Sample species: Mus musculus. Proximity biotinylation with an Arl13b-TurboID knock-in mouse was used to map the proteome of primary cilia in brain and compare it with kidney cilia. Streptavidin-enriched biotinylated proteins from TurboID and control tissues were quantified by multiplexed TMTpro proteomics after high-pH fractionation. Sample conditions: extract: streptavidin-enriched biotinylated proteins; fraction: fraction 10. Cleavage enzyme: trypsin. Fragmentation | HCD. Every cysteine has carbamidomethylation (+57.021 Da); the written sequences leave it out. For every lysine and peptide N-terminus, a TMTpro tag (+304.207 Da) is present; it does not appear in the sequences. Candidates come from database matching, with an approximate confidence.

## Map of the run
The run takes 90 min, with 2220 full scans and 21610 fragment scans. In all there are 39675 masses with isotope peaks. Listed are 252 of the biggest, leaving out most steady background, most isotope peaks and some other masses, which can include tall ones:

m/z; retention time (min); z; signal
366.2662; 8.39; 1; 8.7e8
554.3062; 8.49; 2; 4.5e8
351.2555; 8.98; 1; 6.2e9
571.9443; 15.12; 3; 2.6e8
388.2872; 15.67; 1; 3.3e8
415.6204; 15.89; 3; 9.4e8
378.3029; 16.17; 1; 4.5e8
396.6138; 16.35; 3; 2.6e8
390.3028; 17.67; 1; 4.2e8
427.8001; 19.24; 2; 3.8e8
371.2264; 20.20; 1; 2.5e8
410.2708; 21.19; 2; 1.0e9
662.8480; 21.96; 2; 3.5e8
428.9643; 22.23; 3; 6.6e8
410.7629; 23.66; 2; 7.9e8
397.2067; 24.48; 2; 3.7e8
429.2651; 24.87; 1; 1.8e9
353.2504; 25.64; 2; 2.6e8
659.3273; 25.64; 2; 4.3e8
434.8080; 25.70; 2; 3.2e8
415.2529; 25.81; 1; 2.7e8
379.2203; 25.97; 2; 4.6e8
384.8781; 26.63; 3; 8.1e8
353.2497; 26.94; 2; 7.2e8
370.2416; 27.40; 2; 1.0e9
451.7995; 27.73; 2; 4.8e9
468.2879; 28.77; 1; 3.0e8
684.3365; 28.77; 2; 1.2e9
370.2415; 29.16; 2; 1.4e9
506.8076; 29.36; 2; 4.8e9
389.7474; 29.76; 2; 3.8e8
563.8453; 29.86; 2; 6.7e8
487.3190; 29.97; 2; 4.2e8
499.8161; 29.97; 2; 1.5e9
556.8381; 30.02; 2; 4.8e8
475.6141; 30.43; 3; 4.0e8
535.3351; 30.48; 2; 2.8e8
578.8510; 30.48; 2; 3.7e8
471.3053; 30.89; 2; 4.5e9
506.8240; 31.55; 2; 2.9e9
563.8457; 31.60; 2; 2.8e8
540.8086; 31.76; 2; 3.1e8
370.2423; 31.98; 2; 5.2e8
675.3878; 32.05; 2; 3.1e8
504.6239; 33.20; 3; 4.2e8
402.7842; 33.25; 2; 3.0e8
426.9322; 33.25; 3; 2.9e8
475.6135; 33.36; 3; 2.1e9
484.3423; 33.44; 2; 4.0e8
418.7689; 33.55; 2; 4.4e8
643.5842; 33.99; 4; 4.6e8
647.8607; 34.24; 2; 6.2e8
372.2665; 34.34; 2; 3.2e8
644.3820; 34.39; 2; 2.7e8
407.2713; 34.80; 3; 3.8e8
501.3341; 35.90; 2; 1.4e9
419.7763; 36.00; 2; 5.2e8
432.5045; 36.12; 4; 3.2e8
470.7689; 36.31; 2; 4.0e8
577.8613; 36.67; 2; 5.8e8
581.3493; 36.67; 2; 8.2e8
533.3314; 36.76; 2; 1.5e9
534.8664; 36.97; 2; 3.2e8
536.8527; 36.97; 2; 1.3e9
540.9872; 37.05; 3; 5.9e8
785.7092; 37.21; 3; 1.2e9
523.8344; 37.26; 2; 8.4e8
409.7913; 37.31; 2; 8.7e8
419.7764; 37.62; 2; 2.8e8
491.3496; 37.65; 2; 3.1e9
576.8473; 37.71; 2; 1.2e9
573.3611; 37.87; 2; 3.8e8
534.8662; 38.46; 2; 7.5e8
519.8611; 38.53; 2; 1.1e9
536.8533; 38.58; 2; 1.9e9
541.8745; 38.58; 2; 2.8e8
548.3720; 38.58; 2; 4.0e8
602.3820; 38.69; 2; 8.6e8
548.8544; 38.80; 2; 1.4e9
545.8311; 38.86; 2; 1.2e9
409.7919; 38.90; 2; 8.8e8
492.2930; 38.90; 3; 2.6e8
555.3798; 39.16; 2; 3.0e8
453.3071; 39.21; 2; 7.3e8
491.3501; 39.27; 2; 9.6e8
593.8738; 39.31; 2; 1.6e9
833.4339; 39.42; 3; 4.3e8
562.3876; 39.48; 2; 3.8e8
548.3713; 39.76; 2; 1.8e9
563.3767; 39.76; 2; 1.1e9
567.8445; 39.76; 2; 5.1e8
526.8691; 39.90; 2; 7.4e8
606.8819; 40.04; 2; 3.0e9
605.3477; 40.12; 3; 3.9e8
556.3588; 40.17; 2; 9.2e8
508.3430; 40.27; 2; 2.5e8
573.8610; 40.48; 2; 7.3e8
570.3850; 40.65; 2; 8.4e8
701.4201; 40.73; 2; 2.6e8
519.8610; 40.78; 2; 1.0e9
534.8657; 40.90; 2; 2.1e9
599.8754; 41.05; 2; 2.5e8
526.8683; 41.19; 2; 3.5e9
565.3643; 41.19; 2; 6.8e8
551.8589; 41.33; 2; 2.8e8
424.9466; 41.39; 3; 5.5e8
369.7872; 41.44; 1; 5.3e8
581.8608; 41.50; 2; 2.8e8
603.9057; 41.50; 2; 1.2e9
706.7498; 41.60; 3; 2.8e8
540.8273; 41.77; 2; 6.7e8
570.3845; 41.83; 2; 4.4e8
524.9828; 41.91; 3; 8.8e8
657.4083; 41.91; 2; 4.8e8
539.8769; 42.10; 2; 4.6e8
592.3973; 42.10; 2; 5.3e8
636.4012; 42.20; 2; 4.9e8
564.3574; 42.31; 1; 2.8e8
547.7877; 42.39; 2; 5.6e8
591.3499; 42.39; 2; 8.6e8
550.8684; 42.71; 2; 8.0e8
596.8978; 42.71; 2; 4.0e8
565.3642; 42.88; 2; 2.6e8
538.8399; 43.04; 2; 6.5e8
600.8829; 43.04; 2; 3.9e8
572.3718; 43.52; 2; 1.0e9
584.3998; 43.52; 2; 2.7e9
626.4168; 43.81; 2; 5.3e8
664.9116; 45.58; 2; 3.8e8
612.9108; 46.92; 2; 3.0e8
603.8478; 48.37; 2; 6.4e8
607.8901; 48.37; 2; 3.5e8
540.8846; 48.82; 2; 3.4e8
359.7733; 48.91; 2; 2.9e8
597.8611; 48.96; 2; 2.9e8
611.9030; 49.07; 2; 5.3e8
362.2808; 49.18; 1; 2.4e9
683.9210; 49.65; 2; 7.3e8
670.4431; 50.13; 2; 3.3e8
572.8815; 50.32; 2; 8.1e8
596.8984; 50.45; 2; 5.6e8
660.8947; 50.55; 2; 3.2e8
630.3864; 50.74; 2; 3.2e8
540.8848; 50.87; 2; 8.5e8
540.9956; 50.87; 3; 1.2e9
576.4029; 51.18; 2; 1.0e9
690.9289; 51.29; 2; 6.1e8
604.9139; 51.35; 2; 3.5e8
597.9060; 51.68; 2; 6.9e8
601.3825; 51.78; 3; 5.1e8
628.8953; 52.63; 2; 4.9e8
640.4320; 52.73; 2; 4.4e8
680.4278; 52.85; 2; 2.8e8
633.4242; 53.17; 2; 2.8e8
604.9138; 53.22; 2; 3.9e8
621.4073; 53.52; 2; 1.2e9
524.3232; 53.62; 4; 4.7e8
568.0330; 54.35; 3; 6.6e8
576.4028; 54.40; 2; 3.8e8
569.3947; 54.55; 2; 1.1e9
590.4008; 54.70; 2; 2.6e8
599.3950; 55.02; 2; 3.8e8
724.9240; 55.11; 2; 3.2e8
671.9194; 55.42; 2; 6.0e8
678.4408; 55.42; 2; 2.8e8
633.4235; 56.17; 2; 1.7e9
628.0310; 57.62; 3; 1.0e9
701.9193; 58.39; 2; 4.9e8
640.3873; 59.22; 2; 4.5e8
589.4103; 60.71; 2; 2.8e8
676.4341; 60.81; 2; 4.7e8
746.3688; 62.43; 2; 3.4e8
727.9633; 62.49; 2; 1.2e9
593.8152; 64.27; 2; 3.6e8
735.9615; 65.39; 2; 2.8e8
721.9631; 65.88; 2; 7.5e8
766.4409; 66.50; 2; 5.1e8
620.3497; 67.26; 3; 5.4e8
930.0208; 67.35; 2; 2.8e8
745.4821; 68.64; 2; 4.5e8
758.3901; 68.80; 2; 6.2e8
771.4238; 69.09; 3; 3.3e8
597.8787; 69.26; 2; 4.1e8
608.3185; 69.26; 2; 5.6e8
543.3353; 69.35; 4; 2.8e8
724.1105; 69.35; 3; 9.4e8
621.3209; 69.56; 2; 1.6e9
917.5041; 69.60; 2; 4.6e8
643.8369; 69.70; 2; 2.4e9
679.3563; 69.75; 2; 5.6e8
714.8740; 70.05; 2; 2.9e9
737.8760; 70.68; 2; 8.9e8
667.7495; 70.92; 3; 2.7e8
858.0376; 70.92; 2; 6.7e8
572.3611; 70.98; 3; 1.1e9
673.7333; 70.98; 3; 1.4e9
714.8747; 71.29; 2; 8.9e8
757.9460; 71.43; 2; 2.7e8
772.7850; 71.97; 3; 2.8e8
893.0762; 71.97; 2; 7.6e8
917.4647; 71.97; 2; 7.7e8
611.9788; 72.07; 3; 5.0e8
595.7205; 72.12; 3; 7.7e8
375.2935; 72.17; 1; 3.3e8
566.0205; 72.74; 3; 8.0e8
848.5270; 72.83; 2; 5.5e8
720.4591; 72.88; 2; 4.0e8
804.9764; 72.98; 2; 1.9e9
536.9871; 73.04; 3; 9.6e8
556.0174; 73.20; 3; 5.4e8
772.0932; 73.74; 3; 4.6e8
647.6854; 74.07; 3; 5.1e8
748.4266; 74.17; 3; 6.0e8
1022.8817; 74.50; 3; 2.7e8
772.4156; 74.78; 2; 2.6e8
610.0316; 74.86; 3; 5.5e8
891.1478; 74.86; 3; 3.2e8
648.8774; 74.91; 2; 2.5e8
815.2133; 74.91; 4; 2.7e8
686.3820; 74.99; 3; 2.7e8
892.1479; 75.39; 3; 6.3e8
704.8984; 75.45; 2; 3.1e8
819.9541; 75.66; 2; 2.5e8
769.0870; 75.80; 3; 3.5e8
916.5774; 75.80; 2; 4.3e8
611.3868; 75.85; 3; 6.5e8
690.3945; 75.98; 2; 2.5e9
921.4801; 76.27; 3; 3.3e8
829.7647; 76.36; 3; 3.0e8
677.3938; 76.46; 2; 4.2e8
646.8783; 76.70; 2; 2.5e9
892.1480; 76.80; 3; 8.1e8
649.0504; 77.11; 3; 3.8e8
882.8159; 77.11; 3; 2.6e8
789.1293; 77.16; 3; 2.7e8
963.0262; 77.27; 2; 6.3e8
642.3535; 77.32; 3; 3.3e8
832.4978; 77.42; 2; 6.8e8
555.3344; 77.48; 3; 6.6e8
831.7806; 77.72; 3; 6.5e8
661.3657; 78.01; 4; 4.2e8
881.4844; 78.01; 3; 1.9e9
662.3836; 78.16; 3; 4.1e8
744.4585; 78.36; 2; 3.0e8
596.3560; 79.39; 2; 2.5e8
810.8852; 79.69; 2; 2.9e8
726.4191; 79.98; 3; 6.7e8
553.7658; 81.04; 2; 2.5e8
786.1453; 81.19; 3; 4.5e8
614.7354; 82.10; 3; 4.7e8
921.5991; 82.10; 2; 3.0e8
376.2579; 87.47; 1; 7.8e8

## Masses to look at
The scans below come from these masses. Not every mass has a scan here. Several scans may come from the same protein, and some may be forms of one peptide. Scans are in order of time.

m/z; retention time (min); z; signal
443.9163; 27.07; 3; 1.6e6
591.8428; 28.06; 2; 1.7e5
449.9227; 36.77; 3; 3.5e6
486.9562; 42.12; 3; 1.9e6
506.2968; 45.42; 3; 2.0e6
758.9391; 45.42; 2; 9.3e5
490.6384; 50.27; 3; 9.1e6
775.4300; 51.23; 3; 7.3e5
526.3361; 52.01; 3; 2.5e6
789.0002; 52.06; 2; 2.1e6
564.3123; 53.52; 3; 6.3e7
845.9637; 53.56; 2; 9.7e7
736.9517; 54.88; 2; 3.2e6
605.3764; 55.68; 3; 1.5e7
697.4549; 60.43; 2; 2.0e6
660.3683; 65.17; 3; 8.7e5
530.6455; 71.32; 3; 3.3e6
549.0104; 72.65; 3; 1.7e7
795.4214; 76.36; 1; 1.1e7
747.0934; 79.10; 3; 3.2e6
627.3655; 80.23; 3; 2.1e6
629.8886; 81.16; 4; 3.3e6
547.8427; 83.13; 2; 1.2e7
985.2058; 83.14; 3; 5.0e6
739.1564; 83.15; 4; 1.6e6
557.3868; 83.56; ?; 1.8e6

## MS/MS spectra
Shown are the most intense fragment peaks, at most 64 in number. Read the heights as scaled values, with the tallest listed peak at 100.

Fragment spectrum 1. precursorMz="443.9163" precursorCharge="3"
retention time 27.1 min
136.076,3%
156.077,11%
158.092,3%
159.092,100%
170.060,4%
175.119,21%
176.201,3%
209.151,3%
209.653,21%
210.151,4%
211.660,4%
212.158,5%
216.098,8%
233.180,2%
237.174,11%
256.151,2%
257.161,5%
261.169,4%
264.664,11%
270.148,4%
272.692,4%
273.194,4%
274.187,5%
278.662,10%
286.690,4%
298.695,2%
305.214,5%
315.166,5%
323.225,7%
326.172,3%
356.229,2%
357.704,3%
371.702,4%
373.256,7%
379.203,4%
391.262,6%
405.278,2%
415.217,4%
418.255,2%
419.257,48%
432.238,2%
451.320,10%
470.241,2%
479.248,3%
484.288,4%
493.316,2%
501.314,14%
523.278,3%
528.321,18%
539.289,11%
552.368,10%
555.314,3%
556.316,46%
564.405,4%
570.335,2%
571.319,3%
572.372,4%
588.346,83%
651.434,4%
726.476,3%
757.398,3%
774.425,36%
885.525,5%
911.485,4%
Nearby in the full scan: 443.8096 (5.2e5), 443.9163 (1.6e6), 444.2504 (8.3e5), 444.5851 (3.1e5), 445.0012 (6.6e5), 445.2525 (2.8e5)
Interpretation: NHWSQVVR (confidence 99%)
What each peak is:
y(1) +R 175.12
y(2) +V 274.19
y(3) +V 373.26
y(4) +Q 501.31
y(5) +S 588.35
y(6) +W 774.43
y(7) +H 911.49
b(1) +N 419.26
b(2) +H 556.32
b(2)++ 278.66
b(3)++ +W 371.70
b(4)++ +S 415.22
b(5)++ +Q 479.25
y(1)-NH3 158.09
y(2)-NH3 257.16
y(3)-NH3 356.23
y(4)-NH3 484.29
y(5)-H2O 570.34
y(5)-NH3 571.32
y(6)-NH3 757.40
y(6)-NH3++ 379.20
b(2)-NH3 539.29
b(2)-NH3++ 270.15
b(5)-H2O++ 470.24
a(1) 391.26
a(2) 528.32
SQ internal 216.10
SQV internal 315.17
imm. W 159.09
intact tag 305.21

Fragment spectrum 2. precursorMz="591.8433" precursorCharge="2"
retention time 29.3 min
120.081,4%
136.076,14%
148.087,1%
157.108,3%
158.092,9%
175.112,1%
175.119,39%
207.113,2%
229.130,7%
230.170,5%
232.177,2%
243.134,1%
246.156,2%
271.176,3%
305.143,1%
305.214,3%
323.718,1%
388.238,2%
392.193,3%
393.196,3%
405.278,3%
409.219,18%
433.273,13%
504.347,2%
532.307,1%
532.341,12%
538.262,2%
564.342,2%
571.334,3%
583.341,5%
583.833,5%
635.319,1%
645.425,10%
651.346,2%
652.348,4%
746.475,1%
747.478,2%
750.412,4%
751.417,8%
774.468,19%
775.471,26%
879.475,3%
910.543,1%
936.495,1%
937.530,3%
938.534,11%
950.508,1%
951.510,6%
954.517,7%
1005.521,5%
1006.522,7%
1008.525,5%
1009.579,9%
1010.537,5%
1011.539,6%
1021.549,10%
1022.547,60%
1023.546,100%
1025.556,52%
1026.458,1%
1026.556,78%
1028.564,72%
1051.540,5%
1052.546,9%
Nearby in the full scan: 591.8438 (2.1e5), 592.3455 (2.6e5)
Interpretation: QVIEYAR (confidence 99%)
What each peak is:
y(1) +R 175.12
y(2) +A 246.16
y(3) +Y 409.22
y(4) +E 538.26
y(5) +I 651.35
y(6) +V 750.41
b(1) +Q 433.27
b(2) +V 532.34
b(3) +I 645.43
b(4) +E 774.47
b(5) +Y 937.53
y(1)-H2O 157.11
y(1)-NH3 158.09
y(2)-NH3 229.13
y(3)-NH3 392.19
a(1) 405.28
a(2) 504.35
a(4) 746.48
imm. Y 136.08
intact tag 305.21

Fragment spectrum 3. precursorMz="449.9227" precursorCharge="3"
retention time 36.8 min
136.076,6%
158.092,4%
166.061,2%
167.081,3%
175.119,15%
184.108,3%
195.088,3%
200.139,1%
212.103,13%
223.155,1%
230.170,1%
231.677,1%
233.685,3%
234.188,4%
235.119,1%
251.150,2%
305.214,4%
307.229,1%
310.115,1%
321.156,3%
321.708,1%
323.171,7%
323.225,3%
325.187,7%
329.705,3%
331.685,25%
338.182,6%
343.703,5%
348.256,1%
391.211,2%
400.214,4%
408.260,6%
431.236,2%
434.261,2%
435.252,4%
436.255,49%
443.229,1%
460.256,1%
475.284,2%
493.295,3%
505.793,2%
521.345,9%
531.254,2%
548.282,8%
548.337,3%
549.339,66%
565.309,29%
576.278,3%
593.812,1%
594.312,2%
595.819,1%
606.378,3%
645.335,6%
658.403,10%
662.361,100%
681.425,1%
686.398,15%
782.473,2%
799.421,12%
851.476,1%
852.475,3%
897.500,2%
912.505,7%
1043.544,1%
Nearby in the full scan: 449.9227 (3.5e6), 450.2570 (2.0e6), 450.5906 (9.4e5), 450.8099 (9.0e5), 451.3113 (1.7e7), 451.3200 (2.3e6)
Interpretation: MIHPNLYR (confidence 99%)
What each peak is:
y(1) +R 175.12
y(2) +Y 338.18
y(4) +NL 565.31
y(5) +P 662.36
y(5)++ 331.69
y(6) +H 799.42
y(6)++ 400.21
y(7) +I 912.51
b(1) +M 436.26
b(2) +I 549.34
b(3) +H 686.40
b(3)++ 343.70
b(5) +PN 897.50
b(6)++ +L 505.79
y(1)-NH3 158.09
y(2)-NH3 321.16
y(4)-NH3 548.28
y(5)-NH3 645.34
y(5)-NH3++ 323.17
a(1) 408.26
a(2) 521.35
a(3) 658.40
PN-CO internal 184.11
PN internal 212.10
IH-CO internal 223.16
HP internal 235.12
IH internal 251.15
PNL internal 325.19
imm. Y 136.08
intact tag 305.21

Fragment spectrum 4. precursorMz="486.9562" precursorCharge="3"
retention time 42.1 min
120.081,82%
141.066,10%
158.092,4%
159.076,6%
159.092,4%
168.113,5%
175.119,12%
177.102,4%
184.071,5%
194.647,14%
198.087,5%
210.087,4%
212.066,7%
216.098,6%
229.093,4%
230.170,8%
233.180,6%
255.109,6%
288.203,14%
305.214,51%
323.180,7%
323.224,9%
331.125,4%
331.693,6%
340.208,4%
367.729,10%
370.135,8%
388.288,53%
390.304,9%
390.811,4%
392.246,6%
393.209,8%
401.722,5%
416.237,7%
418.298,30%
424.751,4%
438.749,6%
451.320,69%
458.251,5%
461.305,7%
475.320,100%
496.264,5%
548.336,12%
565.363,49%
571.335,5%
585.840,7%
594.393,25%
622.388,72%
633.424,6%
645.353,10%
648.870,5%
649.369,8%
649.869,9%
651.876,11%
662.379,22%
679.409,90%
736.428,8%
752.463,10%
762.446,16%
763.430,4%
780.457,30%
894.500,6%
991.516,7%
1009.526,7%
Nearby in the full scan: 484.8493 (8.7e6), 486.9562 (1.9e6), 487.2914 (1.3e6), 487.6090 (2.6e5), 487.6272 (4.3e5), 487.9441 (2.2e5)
Interpretation: LGFGTNNK (confidence 99%)
What each peak is:
y(1) +K 451.32
y(2) +N 565.36
y(3)++ +N 340.21
b(1) +L 418.30
b(2) +G 475.32
b(3) +F 622.39
b(4) +G 679.41
b(5) +T 780.46
b(6) +N 894.50
y(2)-NH3 548.34
y(3)-NH3 662.38
y(3)-NH3++ 331.69
y(4)-NH3 763.43
b(5)-H2O 762.45
b(7)-NH3 991.52
a(1) 390.30
a(3) 594.39
a(5) 752.46
GT-H2O internal 141.07
GT internal 159.08
TN-H2O internal 198.09
TN internal 216.10
NN internal 229.09
imm. F 120.08
intact tag 305.21

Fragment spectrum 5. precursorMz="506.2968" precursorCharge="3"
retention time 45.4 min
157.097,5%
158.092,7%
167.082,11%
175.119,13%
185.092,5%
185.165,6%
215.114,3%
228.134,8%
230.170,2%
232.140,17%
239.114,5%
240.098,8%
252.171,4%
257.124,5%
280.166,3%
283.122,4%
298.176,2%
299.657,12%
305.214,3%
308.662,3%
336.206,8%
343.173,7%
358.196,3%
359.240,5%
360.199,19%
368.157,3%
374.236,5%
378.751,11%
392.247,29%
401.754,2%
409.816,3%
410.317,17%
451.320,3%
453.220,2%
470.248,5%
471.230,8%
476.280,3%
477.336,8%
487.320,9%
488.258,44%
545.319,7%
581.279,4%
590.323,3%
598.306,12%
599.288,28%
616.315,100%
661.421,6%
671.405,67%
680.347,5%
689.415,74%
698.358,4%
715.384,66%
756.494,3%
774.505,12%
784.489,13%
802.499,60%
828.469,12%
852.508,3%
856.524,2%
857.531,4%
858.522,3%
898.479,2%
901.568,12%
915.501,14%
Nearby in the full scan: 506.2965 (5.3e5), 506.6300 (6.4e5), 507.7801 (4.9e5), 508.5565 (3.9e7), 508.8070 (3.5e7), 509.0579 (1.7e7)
Interpretation: SLPSLVQQQGR (confidence 99%)
What each peak is:
y(1) +R 175.12
y(2) +G 232.14
y(3) +Q 360.20
y(4) +Q 488.26
y(5) +Q 616.32
y(5)++ 308.66
y(6) +V 715.38
y(6)++ 358.20
y(7) +L 828.47
y(8) +S 915.50
b(1) +S 392.25
b(4) +LPS 689.42
b(5) +L 802.50
b(6) +V 901.57
y(1)-NH3 158.09
y(2)-NH3 215.11
y(3)-NH3 343.17
y(4)-H2O 470.25
y(4)-NH3 471.23
y(5)-NH3 599.29
y(6)-NH3 698.36
y(8)-NH3 898.48
b(2)-H2O 487.32
b(4)-H2O 671.41
b(5)-H2O 784.49
a(2) 477.34
a(4) 661.42
a(5) 774.51
PS-CO internal 157.10
PS-H2O internal 167.08
PS internal 185.09
VQ internal 228.13
QQ internal 257.12
LPS-H2O internal 280.17
LPS internal 298.18
intact tag 305.21

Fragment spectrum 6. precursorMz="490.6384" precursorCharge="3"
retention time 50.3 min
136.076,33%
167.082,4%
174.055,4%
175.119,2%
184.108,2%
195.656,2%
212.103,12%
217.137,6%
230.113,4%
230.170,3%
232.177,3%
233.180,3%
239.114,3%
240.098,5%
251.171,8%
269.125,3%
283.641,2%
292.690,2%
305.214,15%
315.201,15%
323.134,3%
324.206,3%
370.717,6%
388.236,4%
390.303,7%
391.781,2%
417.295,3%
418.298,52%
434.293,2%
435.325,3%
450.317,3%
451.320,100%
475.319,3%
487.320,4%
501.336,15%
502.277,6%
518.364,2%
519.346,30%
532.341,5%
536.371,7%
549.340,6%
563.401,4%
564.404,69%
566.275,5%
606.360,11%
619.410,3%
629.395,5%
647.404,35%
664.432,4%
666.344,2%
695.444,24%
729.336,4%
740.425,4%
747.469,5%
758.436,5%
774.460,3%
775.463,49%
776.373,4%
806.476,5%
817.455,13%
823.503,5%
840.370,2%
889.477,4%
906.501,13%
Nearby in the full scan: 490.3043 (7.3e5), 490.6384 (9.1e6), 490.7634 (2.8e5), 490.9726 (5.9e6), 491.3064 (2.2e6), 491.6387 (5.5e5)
Interpretation: LTQQMIK (confidence 99%)
What each peak is:
y(1) +K 451.32
y(2) +I 564.40
y(3) +M 695.44
y(4) +Q 823.50
b(1) +L 418.30
b(2) +T 519.35
b(3) +Q 647.40
b(4) +Q 775.46
b(5) +M 906.50
y(1)-NH3 434.29
y(4)-NH3 806.48
b(2)-H2O 501.34
b(3)-H2O 629.40
b(4)-NH3 758.44
b(5)-NH3 889.48
a(1) 390.30
a(3) 619.41
a(4) 747.47
TQ-H2O internal 212.10
TQ internal 230.11
intact tag 305.21

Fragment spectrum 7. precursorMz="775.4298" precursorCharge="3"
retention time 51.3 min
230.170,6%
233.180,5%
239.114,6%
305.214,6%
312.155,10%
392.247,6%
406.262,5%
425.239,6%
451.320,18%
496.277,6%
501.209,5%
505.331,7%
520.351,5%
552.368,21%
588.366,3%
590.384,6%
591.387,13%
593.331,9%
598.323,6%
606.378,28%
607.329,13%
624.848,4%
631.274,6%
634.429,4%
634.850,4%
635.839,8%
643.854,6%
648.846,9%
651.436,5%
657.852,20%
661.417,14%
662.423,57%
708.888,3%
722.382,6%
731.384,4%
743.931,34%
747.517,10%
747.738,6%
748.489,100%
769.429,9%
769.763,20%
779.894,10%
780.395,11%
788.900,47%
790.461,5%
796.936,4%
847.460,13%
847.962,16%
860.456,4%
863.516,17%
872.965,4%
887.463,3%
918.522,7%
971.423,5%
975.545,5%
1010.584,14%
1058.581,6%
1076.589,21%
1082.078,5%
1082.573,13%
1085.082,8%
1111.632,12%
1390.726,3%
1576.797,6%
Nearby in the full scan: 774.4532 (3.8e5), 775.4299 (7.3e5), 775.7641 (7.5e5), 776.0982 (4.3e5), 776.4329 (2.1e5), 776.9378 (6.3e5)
Interpretation: SLTPSQGTHTFDPVTK (confidence 99%)
What each peak is:
y(1) +K 451.32
y(2) +T 552.37
y(3) +V 651.44
y(4) +P 748.49
y(5) +D 863.52
y(6) +F 1010.58
y(7) +T 1111.63
y(8)++ +H 624.85
b(1) +S 392.25
b(2) +L 505.33
b(3) +T 606.38
b(5) +PS 790.46
b(6) +Q 918.52
b(7) +G 975.55
b(8) +T 1076.59
b(9)++ +H 607.33
b(10)++ +T 657.85
b(11)++ +F 731.38
b(12) +D 1576.80
b(12)++ 788.90
b(3)-H2O 588.37
b(8)-H2O 1058.58
b(9)-H2O++ 598.32
b(10)-H2O++ 648.85
b(11)-H2O++ 722.38
b(12)-H2O++ 779.89
prec-H2O+++ 769.43
TH internal 239.11
DPV internal 312.16
HTFD internal 501.21
intact tag 305.21
prec-H2O+++ isotope 769.76
b(12)-H2O++ isotope 780.40

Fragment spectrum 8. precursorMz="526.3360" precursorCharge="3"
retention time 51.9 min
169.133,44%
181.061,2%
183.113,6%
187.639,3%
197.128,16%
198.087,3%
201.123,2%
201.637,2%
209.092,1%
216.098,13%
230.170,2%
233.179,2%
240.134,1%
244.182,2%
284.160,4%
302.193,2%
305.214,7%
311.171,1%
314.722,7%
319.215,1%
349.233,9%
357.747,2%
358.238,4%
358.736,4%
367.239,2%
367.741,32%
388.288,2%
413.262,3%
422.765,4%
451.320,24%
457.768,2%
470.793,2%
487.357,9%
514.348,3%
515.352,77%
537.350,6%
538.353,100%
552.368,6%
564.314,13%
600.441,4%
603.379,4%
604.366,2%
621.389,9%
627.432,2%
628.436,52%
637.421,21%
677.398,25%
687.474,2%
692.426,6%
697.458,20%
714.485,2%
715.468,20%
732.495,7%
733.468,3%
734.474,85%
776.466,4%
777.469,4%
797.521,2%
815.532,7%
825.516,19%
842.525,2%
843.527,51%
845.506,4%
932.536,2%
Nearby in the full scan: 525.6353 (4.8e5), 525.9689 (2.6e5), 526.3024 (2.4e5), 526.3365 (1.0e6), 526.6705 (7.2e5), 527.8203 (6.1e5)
Interpretation: PILSQPVSK (confidence 99%)
What each peak is:
y(1) +K 451.32
y(2) +S 538.35
y(3) +V 637.42
y(3)++ 319.22
y(4) +P 734.47
y(4)++ 367.74
b(2) +PI 515.35
b(3) +L 628.44
b(4) +S 715.47
b(5) +Q 843.53
y(4)-H2O++ 358.74
y(5)-NH3 845.51
y(5)-H2O++ 422.77
y(6)-NH3 932.54
b(4)-H2O 697.46
b(5)-H2O 825.52
a(2) 487.36
a(3) 600.44
a(4) 687.47
a(5) 815.53
PV-CO internal 169.13
LS-H2O internal 183.11
PV internal 197.13
SQ-H2O internal 198.09
LS internal 201.12
SQ internal 216.10
PVS internal 284.16
intact tag 305.21

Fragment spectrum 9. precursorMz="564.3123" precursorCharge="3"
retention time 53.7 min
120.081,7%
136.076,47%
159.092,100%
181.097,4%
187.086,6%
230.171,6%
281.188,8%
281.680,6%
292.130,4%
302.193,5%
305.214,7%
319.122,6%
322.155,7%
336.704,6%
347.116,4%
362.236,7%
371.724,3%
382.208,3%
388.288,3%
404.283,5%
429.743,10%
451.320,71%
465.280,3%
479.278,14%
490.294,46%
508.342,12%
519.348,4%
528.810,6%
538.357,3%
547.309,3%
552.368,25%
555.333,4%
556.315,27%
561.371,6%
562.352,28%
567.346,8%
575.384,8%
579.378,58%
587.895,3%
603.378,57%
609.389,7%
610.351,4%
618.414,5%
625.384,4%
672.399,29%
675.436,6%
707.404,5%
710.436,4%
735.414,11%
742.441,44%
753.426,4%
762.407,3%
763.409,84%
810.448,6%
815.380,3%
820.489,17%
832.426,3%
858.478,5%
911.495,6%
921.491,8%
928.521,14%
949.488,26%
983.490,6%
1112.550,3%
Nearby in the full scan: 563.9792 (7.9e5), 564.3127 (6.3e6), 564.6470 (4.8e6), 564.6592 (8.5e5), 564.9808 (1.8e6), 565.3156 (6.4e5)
Interpretation: GQICWYQK (confidence 99%)
What each peak is:
y(1) +K 451.32
y(2) +Q 579.38
y(3) +Y 742.44
y(3)++ 371.72
y(4) +W 928.52
b(1) +G 362.24
b(2) +Q 490.29
b(3) +I 603.38
b(4) +C 763.41
b(5) +W 949.49
b(6) +Y 1112.55
y(2)-H2O 561.37
y(2)-NH3 562.35
y(2)-NH3++ 281.68
y(4)-NH3 911.50
a(3) 575.38
a(4) 735.41
a(5) 921.49
YQ internal 292.13
CW-CO internal 319.12
CW internal 347.12
imm. Y 136.08
imm. W 159.09
intact tag 305.21

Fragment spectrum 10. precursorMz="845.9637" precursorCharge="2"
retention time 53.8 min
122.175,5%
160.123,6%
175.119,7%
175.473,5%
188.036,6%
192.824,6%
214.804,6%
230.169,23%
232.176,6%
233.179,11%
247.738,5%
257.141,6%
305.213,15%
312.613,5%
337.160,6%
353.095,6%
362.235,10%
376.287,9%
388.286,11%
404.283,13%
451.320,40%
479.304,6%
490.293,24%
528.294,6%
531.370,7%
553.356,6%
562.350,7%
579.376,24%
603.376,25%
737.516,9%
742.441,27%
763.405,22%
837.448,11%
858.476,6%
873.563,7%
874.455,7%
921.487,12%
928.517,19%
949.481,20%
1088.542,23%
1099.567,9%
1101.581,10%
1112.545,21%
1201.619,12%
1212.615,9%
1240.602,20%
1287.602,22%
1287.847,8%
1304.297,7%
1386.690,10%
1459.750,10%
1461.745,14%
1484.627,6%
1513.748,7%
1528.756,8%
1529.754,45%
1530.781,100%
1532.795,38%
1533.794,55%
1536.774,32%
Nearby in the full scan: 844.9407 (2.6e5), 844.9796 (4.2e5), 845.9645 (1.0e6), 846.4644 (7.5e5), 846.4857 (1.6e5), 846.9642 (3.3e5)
Same neutral mass as scan 9, at another charge and at about the same time. Recurring here: scan 9's b(3), b(4), b(5), b(6), y(1), y(2), y(3) and y(4).
Interpretation: GQICWYQK (confidence 99%)
What each peak is:
y(1) +K 451.32
y(2) +Q 579.38
y(3) +Y 742.44
y(4) +W 928.52
y(5) +C 1088.54
y(6) +I 1201.62
b(1) +G 362.24
b(2) +Q 490.29
b(3) +I 603.38
b(4) +C 763.41
b(5) +W 949.48
b(6) +Y 1112.55
b(7) +Q 1240.60
y(2)-NH3 562.35
a(5) 921.49
a(7) 1212.62
prec-NH3++ 837.45
intact tag 305.21

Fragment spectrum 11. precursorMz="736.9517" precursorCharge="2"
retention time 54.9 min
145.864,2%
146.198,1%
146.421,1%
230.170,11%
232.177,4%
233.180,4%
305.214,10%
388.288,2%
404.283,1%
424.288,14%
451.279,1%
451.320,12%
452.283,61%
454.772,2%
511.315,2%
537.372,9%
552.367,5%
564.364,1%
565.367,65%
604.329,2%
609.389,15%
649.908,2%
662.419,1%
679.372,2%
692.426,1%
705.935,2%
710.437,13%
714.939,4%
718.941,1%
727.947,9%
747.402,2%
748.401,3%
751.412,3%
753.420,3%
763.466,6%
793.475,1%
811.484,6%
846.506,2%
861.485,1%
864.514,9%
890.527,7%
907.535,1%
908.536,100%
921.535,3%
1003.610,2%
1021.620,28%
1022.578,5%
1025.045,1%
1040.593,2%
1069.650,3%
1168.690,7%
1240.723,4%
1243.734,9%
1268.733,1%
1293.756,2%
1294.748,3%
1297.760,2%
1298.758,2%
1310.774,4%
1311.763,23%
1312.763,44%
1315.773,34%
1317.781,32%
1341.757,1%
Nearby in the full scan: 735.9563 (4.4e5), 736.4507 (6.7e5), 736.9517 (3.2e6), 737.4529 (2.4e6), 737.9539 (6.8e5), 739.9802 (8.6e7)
Interpretation: FLPTTGTK (confidence 99%)
What each peak is:
y(1) +K 451.32
y(2) +T 552.37
y(3) +G 609.39
y(4) +T 710.44
y(5) +T 811.48
y(6) +P 908.54
y(6)++ 454.77
y(7) +L 1021.62
y(7)++ 511.32
b(1) +F 452.28
b(2) +L 565.37
b(3) +P 662.42
b(4) +T 763.47
b(5) +T 864.51
b(6) +G 921.54
b(7) +T 1022.58
y(4)-H2O 692.43
y(5)-H2O 793.48
y(6)-H2O 890.53
y(7)-H2O 1003.61
b(5)-H2O 846.51
a(1) 424.29
a(2) 537.37
prec-H2O++ 727.95
intact tag 305.21

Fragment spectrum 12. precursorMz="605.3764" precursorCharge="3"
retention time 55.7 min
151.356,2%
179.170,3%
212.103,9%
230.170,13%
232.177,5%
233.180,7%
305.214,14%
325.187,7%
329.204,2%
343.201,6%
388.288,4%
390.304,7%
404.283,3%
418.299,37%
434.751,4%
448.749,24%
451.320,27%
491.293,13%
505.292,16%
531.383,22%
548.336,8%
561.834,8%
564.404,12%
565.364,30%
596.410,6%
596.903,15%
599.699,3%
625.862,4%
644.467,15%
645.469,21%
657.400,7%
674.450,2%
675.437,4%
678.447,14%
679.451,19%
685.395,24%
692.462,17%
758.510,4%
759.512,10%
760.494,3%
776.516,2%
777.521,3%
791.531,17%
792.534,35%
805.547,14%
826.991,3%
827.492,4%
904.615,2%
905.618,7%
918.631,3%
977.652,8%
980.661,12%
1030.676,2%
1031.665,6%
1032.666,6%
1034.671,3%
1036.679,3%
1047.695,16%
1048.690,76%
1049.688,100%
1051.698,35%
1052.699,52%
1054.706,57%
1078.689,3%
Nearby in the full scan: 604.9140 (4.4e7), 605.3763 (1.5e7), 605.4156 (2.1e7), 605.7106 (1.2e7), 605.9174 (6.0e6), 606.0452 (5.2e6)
Interpretation: VSGHPNIIQLK (confidence 99%)
What each peak is:
y(1) +K 451.32
y(2) +L 564.40
y(3) +Q 692.46
y(4) +I 805.55
y(5) +I 918.63
y(6) +N 1032.67
y(7)++ +P 565.36
b(1) +V 404.28
b(3) +SG 548.34
b(4) +H 685.40
b(4)++ 343.20
b(6)++ +PN 448.75
b(7)++ +I 505.29
b(8)++ +I 561.83
b(9)++ +Q 625.86
y(3)-H2O 674.45
y(3)-NH3 675.44
a(4) 657.40
prec-NH3+++ 599.70
PNI internal 325.19
intact tag 305.21

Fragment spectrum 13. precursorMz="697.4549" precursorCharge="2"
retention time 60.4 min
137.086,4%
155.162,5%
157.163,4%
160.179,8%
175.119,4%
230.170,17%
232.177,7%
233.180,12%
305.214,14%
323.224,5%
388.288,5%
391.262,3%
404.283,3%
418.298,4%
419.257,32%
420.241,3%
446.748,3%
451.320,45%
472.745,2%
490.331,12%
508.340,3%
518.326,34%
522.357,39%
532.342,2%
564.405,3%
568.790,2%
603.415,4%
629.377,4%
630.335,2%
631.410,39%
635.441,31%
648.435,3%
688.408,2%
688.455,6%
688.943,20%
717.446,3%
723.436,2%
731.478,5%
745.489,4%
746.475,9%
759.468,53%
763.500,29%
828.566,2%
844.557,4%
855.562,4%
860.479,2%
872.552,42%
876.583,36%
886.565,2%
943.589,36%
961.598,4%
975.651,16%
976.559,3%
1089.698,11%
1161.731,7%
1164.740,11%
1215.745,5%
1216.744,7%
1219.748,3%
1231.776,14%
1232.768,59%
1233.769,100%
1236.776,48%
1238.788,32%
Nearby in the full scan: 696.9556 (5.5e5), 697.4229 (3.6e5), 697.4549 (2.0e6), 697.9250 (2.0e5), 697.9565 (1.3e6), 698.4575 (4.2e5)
Interpretation: NVLQLAK (confidence 50%); or NVLQIAK (confidence 50%)
Leucine and isoleucine cannot be told apart here.
What each peak is (best match):
y(1) +K 451.32
y(2) +A 522.36
y(3) +L 635.44
y(4) +Q 763.50
y(5) +L 876.58
y(6) +V 975.65
b(1) +N 419.26
b(2) +V 518.33
b(3) +L 631.41
b(4) +Q 759.47
b(5) +L 872.55
b(6) +A 943.59
y(4)-H2O 745.49
y(4)-NH3 746.48
a(1) 391.26
a(2) 490.33
a(3) 603.42
a(4) 731.48
a(5) 844.56
prec-H2O++ 688.46
prec-NH3++ 688.94
intact tag 305.21

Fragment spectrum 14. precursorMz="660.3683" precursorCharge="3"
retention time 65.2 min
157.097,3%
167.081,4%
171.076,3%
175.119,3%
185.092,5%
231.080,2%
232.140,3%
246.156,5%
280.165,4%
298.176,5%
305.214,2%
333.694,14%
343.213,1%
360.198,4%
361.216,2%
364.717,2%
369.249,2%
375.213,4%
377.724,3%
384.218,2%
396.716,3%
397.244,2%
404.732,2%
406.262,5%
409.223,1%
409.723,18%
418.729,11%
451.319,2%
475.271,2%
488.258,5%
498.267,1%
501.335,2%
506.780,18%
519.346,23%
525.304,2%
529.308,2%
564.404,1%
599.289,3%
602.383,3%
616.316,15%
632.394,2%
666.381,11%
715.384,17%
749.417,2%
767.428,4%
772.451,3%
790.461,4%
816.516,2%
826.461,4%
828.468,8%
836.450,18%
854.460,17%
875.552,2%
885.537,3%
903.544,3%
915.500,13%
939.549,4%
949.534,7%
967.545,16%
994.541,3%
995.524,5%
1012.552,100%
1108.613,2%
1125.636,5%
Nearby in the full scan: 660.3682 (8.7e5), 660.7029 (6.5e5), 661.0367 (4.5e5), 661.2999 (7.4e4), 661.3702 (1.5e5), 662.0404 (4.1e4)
Relative to scan 5, the neutral mass is about 462.21 Da heavier. The peaks in common include scan 5's y(1), y(2), y(3), y(4), y(5), y(6), y(7) and y(8). Moved by the same mass: scan 5's b(1) to 854.46 (b(5) here).
Interpretation: TLM(ox)TSLPSLVQQQGR (confidence 99%)
What each peak is:
y(1) +R 175.12
y(2) +G 232.14
y(3) +Q 360.20
y(4) +Q 488.26
y(5) +Q 616.32
y(6) +V 715.38
y(7) +L 828.47
y(8) +S 915.50
y(9) +P 1012.55
y(9)++ 506.78
y(10) +L 1125.64
b(1) +T 406.26
b(2) +L 519.35
b(3) +M(ox) 666.38
b(4) +T 767.43
b(5) +S 854.46
b(6) +L 967.55
y(5)-NH3 599.29
y(9)-H2O 994.54
y(9)-NH3 995.52
y(9)-NH3++ 498.27
y(10)-NH3 1108.61
b(2)-H2O 501.34
b(3)-CH4SO 602.38
b(4)-H2O 749.42
b(5)-CH4SO 790.46
b(5)-H2O 836.45
b(6)-CH4SO 903.54
b(6)-H2O 949.53
a(5) 826.46
a(6) 939.55
PS-CO internal 157.10
PS-H2O internal 167.08
PS internal 185.09
SLP-H2O internal 280.17
SLP internal 298.18
PSLV internal 397.24
PSLVQ internal 525.30
intact tag 305.21

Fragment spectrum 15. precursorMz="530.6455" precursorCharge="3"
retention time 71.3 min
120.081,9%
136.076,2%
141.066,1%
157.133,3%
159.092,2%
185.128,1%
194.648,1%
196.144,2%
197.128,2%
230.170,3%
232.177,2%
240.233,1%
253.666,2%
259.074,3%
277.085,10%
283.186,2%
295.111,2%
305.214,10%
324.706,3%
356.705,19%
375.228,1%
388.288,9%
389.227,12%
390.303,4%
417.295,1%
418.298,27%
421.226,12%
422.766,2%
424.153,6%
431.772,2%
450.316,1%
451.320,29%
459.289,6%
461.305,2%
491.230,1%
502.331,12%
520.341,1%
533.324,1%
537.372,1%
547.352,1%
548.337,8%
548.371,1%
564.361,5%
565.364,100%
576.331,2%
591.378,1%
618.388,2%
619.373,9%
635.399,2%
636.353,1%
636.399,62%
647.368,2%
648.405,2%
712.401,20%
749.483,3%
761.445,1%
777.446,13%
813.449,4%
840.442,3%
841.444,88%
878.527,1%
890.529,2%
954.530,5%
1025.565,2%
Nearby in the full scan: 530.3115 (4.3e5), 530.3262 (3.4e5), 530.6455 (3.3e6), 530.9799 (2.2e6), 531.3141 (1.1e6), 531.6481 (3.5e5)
Interpretation: IFM(ox)ELANK (confidence 99%)
What each peak is:
y(1) +K 451.32
y(2)++ +N 283.19
y(3) +A 636.40
y(4) +L 749.48
y(5) +E 878.53
b(1) +I 418.30
b(2) +F 565.36
b(3) +M(ox) 712.40
b(4) +E 841.44
b(5) +L 954.53
b(6) +A 1025.57
y(2)-NH3 548.34
y(3)-H2O 618.39
y(3)-NH3 619.37
b(2)-H2O 547.35
b(3)-CH4SO 648.41
b(4)-CH4SO 777.45
b(5)-CH4SO 890.53
a(1) 390.30
a(2) 537.37
a(4) 813.45
LA-CO internal 157.13
LA internal 185.13
M(ox)E-H2O internal 259.07
M(ox)E internal 277.09
FM(ox) internal 295.11
FM(ox)E internal 424.15
imm. F 120.08
intact tag 305.21

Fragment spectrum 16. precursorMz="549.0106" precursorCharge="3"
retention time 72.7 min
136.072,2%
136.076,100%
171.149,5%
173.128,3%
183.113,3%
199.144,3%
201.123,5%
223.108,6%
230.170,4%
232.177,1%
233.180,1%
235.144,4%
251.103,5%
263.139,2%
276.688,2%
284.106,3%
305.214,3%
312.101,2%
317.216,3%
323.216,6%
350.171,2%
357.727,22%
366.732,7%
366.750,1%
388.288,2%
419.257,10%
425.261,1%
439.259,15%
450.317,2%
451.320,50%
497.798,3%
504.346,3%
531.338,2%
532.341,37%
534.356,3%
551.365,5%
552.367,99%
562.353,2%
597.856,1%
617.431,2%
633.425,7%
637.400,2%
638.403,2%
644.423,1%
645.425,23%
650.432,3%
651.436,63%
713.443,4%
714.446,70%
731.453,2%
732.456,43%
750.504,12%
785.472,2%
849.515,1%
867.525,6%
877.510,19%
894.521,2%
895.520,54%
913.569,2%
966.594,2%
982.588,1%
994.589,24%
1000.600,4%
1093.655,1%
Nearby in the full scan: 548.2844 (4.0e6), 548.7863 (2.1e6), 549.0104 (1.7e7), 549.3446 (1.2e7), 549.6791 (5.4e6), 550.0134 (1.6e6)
Interpretation: NLISYVVTK (confidence 99%)
What each peak is:
y(1) +K 451.32
y(2) +T 552.37
y(2)++ 276.69
y(3) +V 651.44
y(4) +V 750.50
y(5) +Y 913.57
y(6) +S 1000.60
b(1) +N 419.26
b(2) +L 532.34
b(3) +I 645.43
b(4) +S 732.46
b(5) +Y 895.52
b(6) +V 994.59
b(7) +V 1093.66
y(2)-H2O 534.36
y(3)-H2O 633.43
y(3)-H2O++ 317.22
y(4)-H2O++ 366.75
y(6)-H2O 982.59
b(4)-H2O 714.45
b(5)-H2O 877.51
a(2) 504.35
a(3) 617.43
a(5) 867.53
a(6) 966.59
VV-CO internal 171.15
IS-CO internal 173.13
IS-H2O internal 183.11
VV internal 199.14
IS internal 201.12
SY-CO internal 223.11
YV-CO internal 235.14
SY internal 251.10
YV internal 263.14
SYV internal 350.17
imm. Y 136.08
intact tag 305.21

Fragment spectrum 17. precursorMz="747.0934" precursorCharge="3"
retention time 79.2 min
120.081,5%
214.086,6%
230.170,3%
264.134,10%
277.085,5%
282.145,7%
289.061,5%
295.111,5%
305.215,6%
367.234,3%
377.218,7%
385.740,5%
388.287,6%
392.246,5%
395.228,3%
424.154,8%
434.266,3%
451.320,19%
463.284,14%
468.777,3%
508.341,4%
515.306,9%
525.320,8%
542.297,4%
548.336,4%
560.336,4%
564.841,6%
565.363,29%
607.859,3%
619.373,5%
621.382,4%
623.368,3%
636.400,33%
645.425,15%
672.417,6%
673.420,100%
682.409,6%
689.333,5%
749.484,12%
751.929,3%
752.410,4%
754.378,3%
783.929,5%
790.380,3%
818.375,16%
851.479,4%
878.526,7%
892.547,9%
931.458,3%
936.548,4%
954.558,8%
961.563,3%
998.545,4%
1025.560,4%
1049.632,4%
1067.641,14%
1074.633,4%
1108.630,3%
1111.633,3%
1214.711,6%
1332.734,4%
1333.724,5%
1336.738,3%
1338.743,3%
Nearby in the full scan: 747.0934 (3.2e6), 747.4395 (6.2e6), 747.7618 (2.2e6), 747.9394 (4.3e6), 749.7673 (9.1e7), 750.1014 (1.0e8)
Against scan 15, this peptide measures about 649.34 Da heavier. Recurring here: that scan's y(1), y(3), y(4) and y(5). Moved by the same mass: that scan's b(1) to 1067.64 (b(8) here), b(2) to 1214.71 (b(9) here).
Interpretation: SAPLPPSIFM(ox)ELANK (confidence 99%)
What each peak is:
y(1) +K 451.32
y(2) +N 565.36
y(3) +A 636.40
y(4) +L 749.48
y(5) +E 878.53
y(6) +M(ox) 1025.56
y(11)++ 783.93
b(1) +S 392.25
b(2) +A 463.28
b(3) +P 560.34
b(4) +L 673.42
b(7) +PPS 954.56
b(8) +I 1067.64
b(9) +F 1214.71
y(2)-NH3 548.34
y(3)-NH3 619.37
y(6)-CH4SO 961.56
y(7)-CH4SO 1108.63
y(11)-CH4SO++ 751.93
b(7)-H2O 936.55
b(8)-H2O 1049.63
a(4) 645.43
PPS-H2O internal 264.13
M(ox)E internal 277.09
PPS internal 282.15
FM(ox) internal 295.11
LPPS internal 395.23
FM(ox)E internal 424.15
PPSIF internal 542.30
PPSIFM(ox) internal 689.33
imm. F 120.08
intact tag 305.22

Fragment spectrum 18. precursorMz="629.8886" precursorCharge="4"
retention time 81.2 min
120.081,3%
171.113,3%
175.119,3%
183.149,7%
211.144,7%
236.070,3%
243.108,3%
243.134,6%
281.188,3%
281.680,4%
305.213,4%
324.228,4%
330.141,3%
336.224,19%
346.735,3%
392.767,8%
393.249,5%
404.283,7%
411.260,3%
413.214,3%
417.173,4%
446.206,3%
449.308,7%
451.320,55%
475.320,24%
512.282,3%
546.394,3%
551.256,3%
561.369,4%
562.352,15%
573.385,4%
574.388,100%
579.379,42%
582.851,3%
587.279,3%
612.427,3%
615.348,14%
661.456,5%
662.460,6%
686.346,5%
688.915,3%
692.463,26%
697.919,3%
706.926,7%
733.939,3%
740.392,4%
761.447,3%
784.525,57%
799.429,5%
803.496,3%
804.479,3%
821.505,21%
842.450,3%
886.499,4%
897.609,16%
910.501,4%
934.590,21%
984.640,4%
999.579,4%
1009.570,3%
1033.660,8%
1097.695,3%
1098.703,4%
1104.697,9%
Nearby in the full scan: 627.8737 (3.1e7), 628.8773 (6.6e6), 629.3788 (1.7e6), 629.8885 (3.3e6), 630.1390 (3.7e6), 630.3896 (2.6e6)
Interpretation: VAVPLLSSGGQVAVLELQK (confidence 99%)
What each peak is:
y(1) +K 451.32
y(2) +Q 579.38
y(3) +L 692.46
y(3)++ 346.74
y(4) +E 821.51
y(4)++ 411.26
y(5) +L 934.59
y(6) +V 1033.66
y(7) +A 1104.70
b(1) +V 404.28
b(2) +A 475.32
b(3) +V 574.39
b(5) +PL 784.53
b(6) +L 897.61
b(7) +S 984.64
y(2)-H2O 561.37
y(2)-NH3 562.35
y(2)-NH3++ 281.68
y(4)-H2O 803.50
y(4)-NH3 804.48
a(3) 546.39
AV internal 171.11
PL-CO internal 183.15
PL internal 211.14
GGQ internal 243.11
LE internal 243.13
PLL internal 324.23
SGGQ internal 330.14
intact tag 305.21

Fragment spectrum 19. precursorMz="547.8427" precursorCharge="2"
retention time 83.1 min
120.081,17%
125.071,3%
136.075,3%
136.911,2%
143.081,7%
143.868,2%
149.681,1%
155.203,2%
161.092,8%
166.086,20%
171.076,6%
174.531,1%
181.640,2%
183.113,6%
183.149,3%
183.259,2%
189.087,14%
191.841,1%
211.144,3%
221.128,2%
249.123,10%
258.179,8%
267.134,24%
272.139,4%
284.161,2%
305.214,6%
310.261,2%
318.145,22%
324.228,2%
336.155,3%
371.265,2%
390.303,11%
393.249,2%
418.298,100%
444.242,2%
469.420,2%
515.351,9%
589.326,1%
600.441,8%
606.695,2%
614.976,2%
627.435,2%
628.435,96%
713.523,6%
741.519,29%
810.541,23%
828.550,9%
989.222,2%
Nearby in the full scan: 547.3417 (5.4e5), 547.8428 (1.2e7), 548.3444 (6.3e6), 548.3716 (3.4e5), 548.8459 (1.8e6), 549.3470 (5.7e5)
Interpretation: IPILSTF (confidence 99%)
What each peak is:
y(1) +F 166.09
y(2) +T 267.13
b(1) +I 418.30
b(2) +P 515.35
b(3) +I 628.44
b(4) +L 741.52
b(5) +S 828.55
y(2)-H2O 249.12
y(3)-H2O 336.16
b(5)-H2O 810.54
a(1) 390.30
a(3) 600.44
a(4) 713.52
ST-CO internal 161.09
ST-H2O internal 171.08
PI-CO internal 183.15
ST internal 189.09
PI internal 211.14
PIL internal 324.23
imm. F 120.08
intact tag 305.21

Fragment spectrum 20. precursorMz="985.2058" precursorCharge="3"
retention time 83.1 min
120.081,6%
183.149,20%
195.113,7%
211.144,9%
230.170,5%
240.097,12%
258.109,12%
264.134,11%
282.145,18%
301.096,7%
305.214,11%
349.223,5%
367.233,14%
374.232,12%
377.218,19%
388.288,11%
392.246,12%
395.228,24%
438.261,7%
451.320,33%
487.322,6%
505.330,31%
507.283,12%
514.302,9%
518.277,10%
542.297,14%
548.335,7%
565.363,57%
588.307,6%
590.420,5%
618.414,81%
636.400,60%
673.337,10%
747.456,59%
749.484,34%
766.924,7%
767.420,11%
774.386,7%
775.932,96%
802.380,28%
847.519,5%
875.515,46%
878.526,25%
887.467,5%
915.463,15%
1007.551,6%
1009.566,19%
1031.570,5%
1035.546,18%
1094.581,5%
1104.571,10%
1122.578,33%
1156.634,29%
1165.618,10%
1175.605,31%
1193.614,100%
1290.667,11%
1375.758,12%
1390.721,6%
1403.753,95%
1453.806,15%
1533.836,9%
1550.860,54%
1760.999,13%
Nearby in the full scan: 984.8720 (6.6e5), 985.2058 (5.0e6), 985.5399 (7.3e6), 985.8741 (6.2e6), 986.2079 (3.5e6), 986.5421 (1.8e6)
Against scan 17, the neutral mass is about 714.34 Da heavier. Shared peaks include scan 17's b(1), y(1), y(2), y(3), y(4) and y(5).
Interpretation: SLIEQCSAPLPPSIFMELANK (confidence 99%)
What each peak is:
y(1) +K 451.32
y(2) +N 565.36
y(3) +A 636.40
y(4) +L 749.48
y(5) +E 878.53
y(6) +M 1009.57
y(7) +F 1156.63
y(10) +PSI 1453.81
y(11) +P 1550.86
y(11)++ 775.93
y(13) +PL 1761.00
b(1) +S 392.25
b(2) +L 505.33
b(3) +I 618.41
b(4) +E 747.46
b(5) +Q 875.52
b(6) +C 1035.55
b(7) +S 1122.58
b(8) +A 1193.61
b(9) +P 1290.67
b(10) +L 1403.75
y(2)-NH3 548.34
y(11)-NH3 1533.84
y(11)-H2O++ 766.92
y(11)-NH3++ 767.42
b(2)-H2O 487.32
b(7)-H2O 1104.57
b(8)-H2O 1175.61
a(3) 590.42
a(5) 847.52
a(6) 1007.55
a(7) 1094.58
a(8) 1165.62
a(10) 1375.76
PL-CO internal 183.15
PP internal 195.11
PL internal 211.14
EQ-H2O internal 240.10
EQ internal 258.11
PPS-H2O internal 264.13
PPS internal 282.15
LPPS internal 395.23
PPSIF internal 542.30
PPSIFM internal 673.34
imm. F 120.08
intact tag 305.21

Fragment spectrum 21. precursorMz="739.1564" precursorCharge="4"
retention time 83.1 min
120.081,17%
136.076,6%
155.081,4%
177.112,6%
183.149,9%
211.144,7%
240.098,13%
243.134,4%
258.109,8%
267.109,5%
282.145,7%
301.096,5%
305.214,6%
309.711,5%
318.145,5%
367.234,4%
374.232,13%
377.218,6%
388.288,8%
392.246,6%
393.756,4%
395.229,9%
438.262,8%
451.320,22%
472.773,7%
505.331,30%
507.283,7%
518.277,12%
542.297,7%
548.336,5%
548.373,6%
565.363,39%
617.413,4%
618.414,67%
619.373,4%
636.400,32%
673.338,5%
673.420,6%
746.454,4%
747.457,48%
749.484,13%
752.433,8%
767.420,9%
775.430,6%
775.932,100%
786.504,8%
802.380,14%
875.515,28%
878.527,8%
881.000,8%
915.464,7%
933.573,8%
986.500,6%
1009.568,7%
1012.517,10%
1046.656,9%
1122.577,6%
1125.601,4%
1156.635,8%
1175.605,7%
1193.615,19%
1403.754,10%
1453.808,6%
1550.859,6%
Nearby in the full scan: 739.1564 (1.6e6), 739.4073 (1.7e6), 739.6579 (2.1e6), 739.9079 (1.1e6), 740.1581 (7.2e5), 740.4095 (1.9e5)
The same neutral mass as scan 20, in a different charge state and at about the same time. Recurring here: that scan's y(3), y(4), y(5), y(6), y(7), y(10), y(11) and y(11)++.
Interpretation: SLIEQCSAPLPPSIFMELANK (confidence 99%)
What each peak is:
y(1) +K 451.32
y(2) +N 565.36
y(3) +A 636.40
y(4) +L 749.48
y(5) +E 878.53
y(6) +M 1009.57
y(7) +F 1156.64
y(10) +PSI 1453.81
y(11) +P 1550.86
y(11)++ 775.93
y(13)++ +PL 881.00
b(1) +S 392.25
b(2) +L 505.33
b(3) +I 618.41
b(4) +E 747.46
b(5) +Q 875.52
b(7) +CS 1122.58
b(8) +A 1193.62
b(10) +PL 1403.75
y(2)-NH3 548.34
y(3)-NH3 619.37
y(11)-NH3++ 767.42
b(8)-H2O 1175.61
PL-CO internal 183.15
PL internal 211.14
EQ-H2O internal 240.10
IE internal 243.13
EQ internal 258.11
PPS internal 282.15
LPPS internal 395.23
PPSIF internal 542.30
PPSIFM internal 673.34
imm. F 120.08
intact tag 305.21

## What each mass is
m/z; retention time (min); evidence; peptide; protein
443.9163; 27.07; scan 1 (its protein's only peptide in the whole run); NHWSQVVR; Fhip1b (rests on one peptide)
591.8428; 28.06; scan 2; QVIEYAR; Psmd8
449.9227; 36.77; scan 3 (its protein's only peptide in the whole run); MIHPNLYR; Sec24b (rests on one peptide)
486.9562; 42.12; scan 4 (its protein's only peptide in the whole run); LGFGTNNK; Paox (rests on one peptide)
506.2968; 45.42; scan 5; SLPSLVQQQGR; Ncdn
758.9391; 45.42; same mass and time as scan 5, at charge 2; SLPSLVQQQGR; Ncdn
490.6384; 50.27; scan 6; LTQQMIK; Rock2
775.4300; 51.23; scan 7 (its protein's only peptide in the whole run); SLTPSQGTHTFDPVTK; Ap3m2 (rests on one peptide)
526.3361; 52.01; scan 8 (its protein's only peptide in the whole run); PILSQPVSK; Caskin1 (rests on one peptide)
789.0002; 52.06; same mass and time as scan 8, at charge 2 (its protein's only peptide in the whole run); PILSQPVSK; Caskin1 (rests on one peptide)
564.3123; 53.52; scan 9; GQICWYQK; Fdps
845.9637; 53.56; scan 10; GQICWYQK; Fdps
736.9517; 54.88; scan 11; FLPTTGTK; Psmd8
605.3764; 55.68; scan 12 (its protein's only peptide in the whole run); VSGHPNIIQLK; Phkg1 (rests on one peptide)
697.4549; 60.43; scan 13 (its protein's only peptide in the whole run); NVLQLAK (I or L uncertain); Gdap2 (rests on one peptide)
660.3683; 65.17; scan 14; TLM(ox)TSLPSLVQQQGR; Ncdn
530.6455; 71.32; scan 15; IFM(ox)ELANK; Fdps
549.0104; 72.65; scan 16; NLISYVVTK; Letmd1
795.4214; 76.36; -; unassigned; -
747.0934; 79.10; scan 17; SAPLPPSIFM(ox)ELANK; Fdps
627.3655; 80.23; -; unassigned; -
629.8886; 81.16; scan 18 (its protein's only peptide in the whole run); VAVPLLSSGGQVAVLELQK; Coro7 (rests on one peptide)
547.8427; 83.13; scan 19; IPILSTF; Ncdn
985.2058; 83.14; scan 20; SLIEQCSAPLPPSIFMELANK; Fdps
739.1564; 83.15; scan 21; SLIEQCSAPLPPSIFMELANK; Fdps
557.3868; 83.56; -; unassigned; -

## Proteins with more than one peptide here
- Scans 2 and 11: 2 peptides of 26S proteasome non-ATPase regulatory subunit 8 (Psmd8, Q9CX56). These scans cover residues 131-138 and 341-347 of its 353 residues.
- Scans 5, 14 and 19: 3 peptides of Neurochondrin (Ncdn, Q9Z0E0). These scans cover residues 130-136 and 548-562 of its 729 residues.
- Scans 9, 10, 15, 17, 20 and 21: 4 peptides of Farnesyl pyrophosphate synthase (Fdps, Q920E5). These scans cover residues 114-121 and 327-347 of its 353 residues.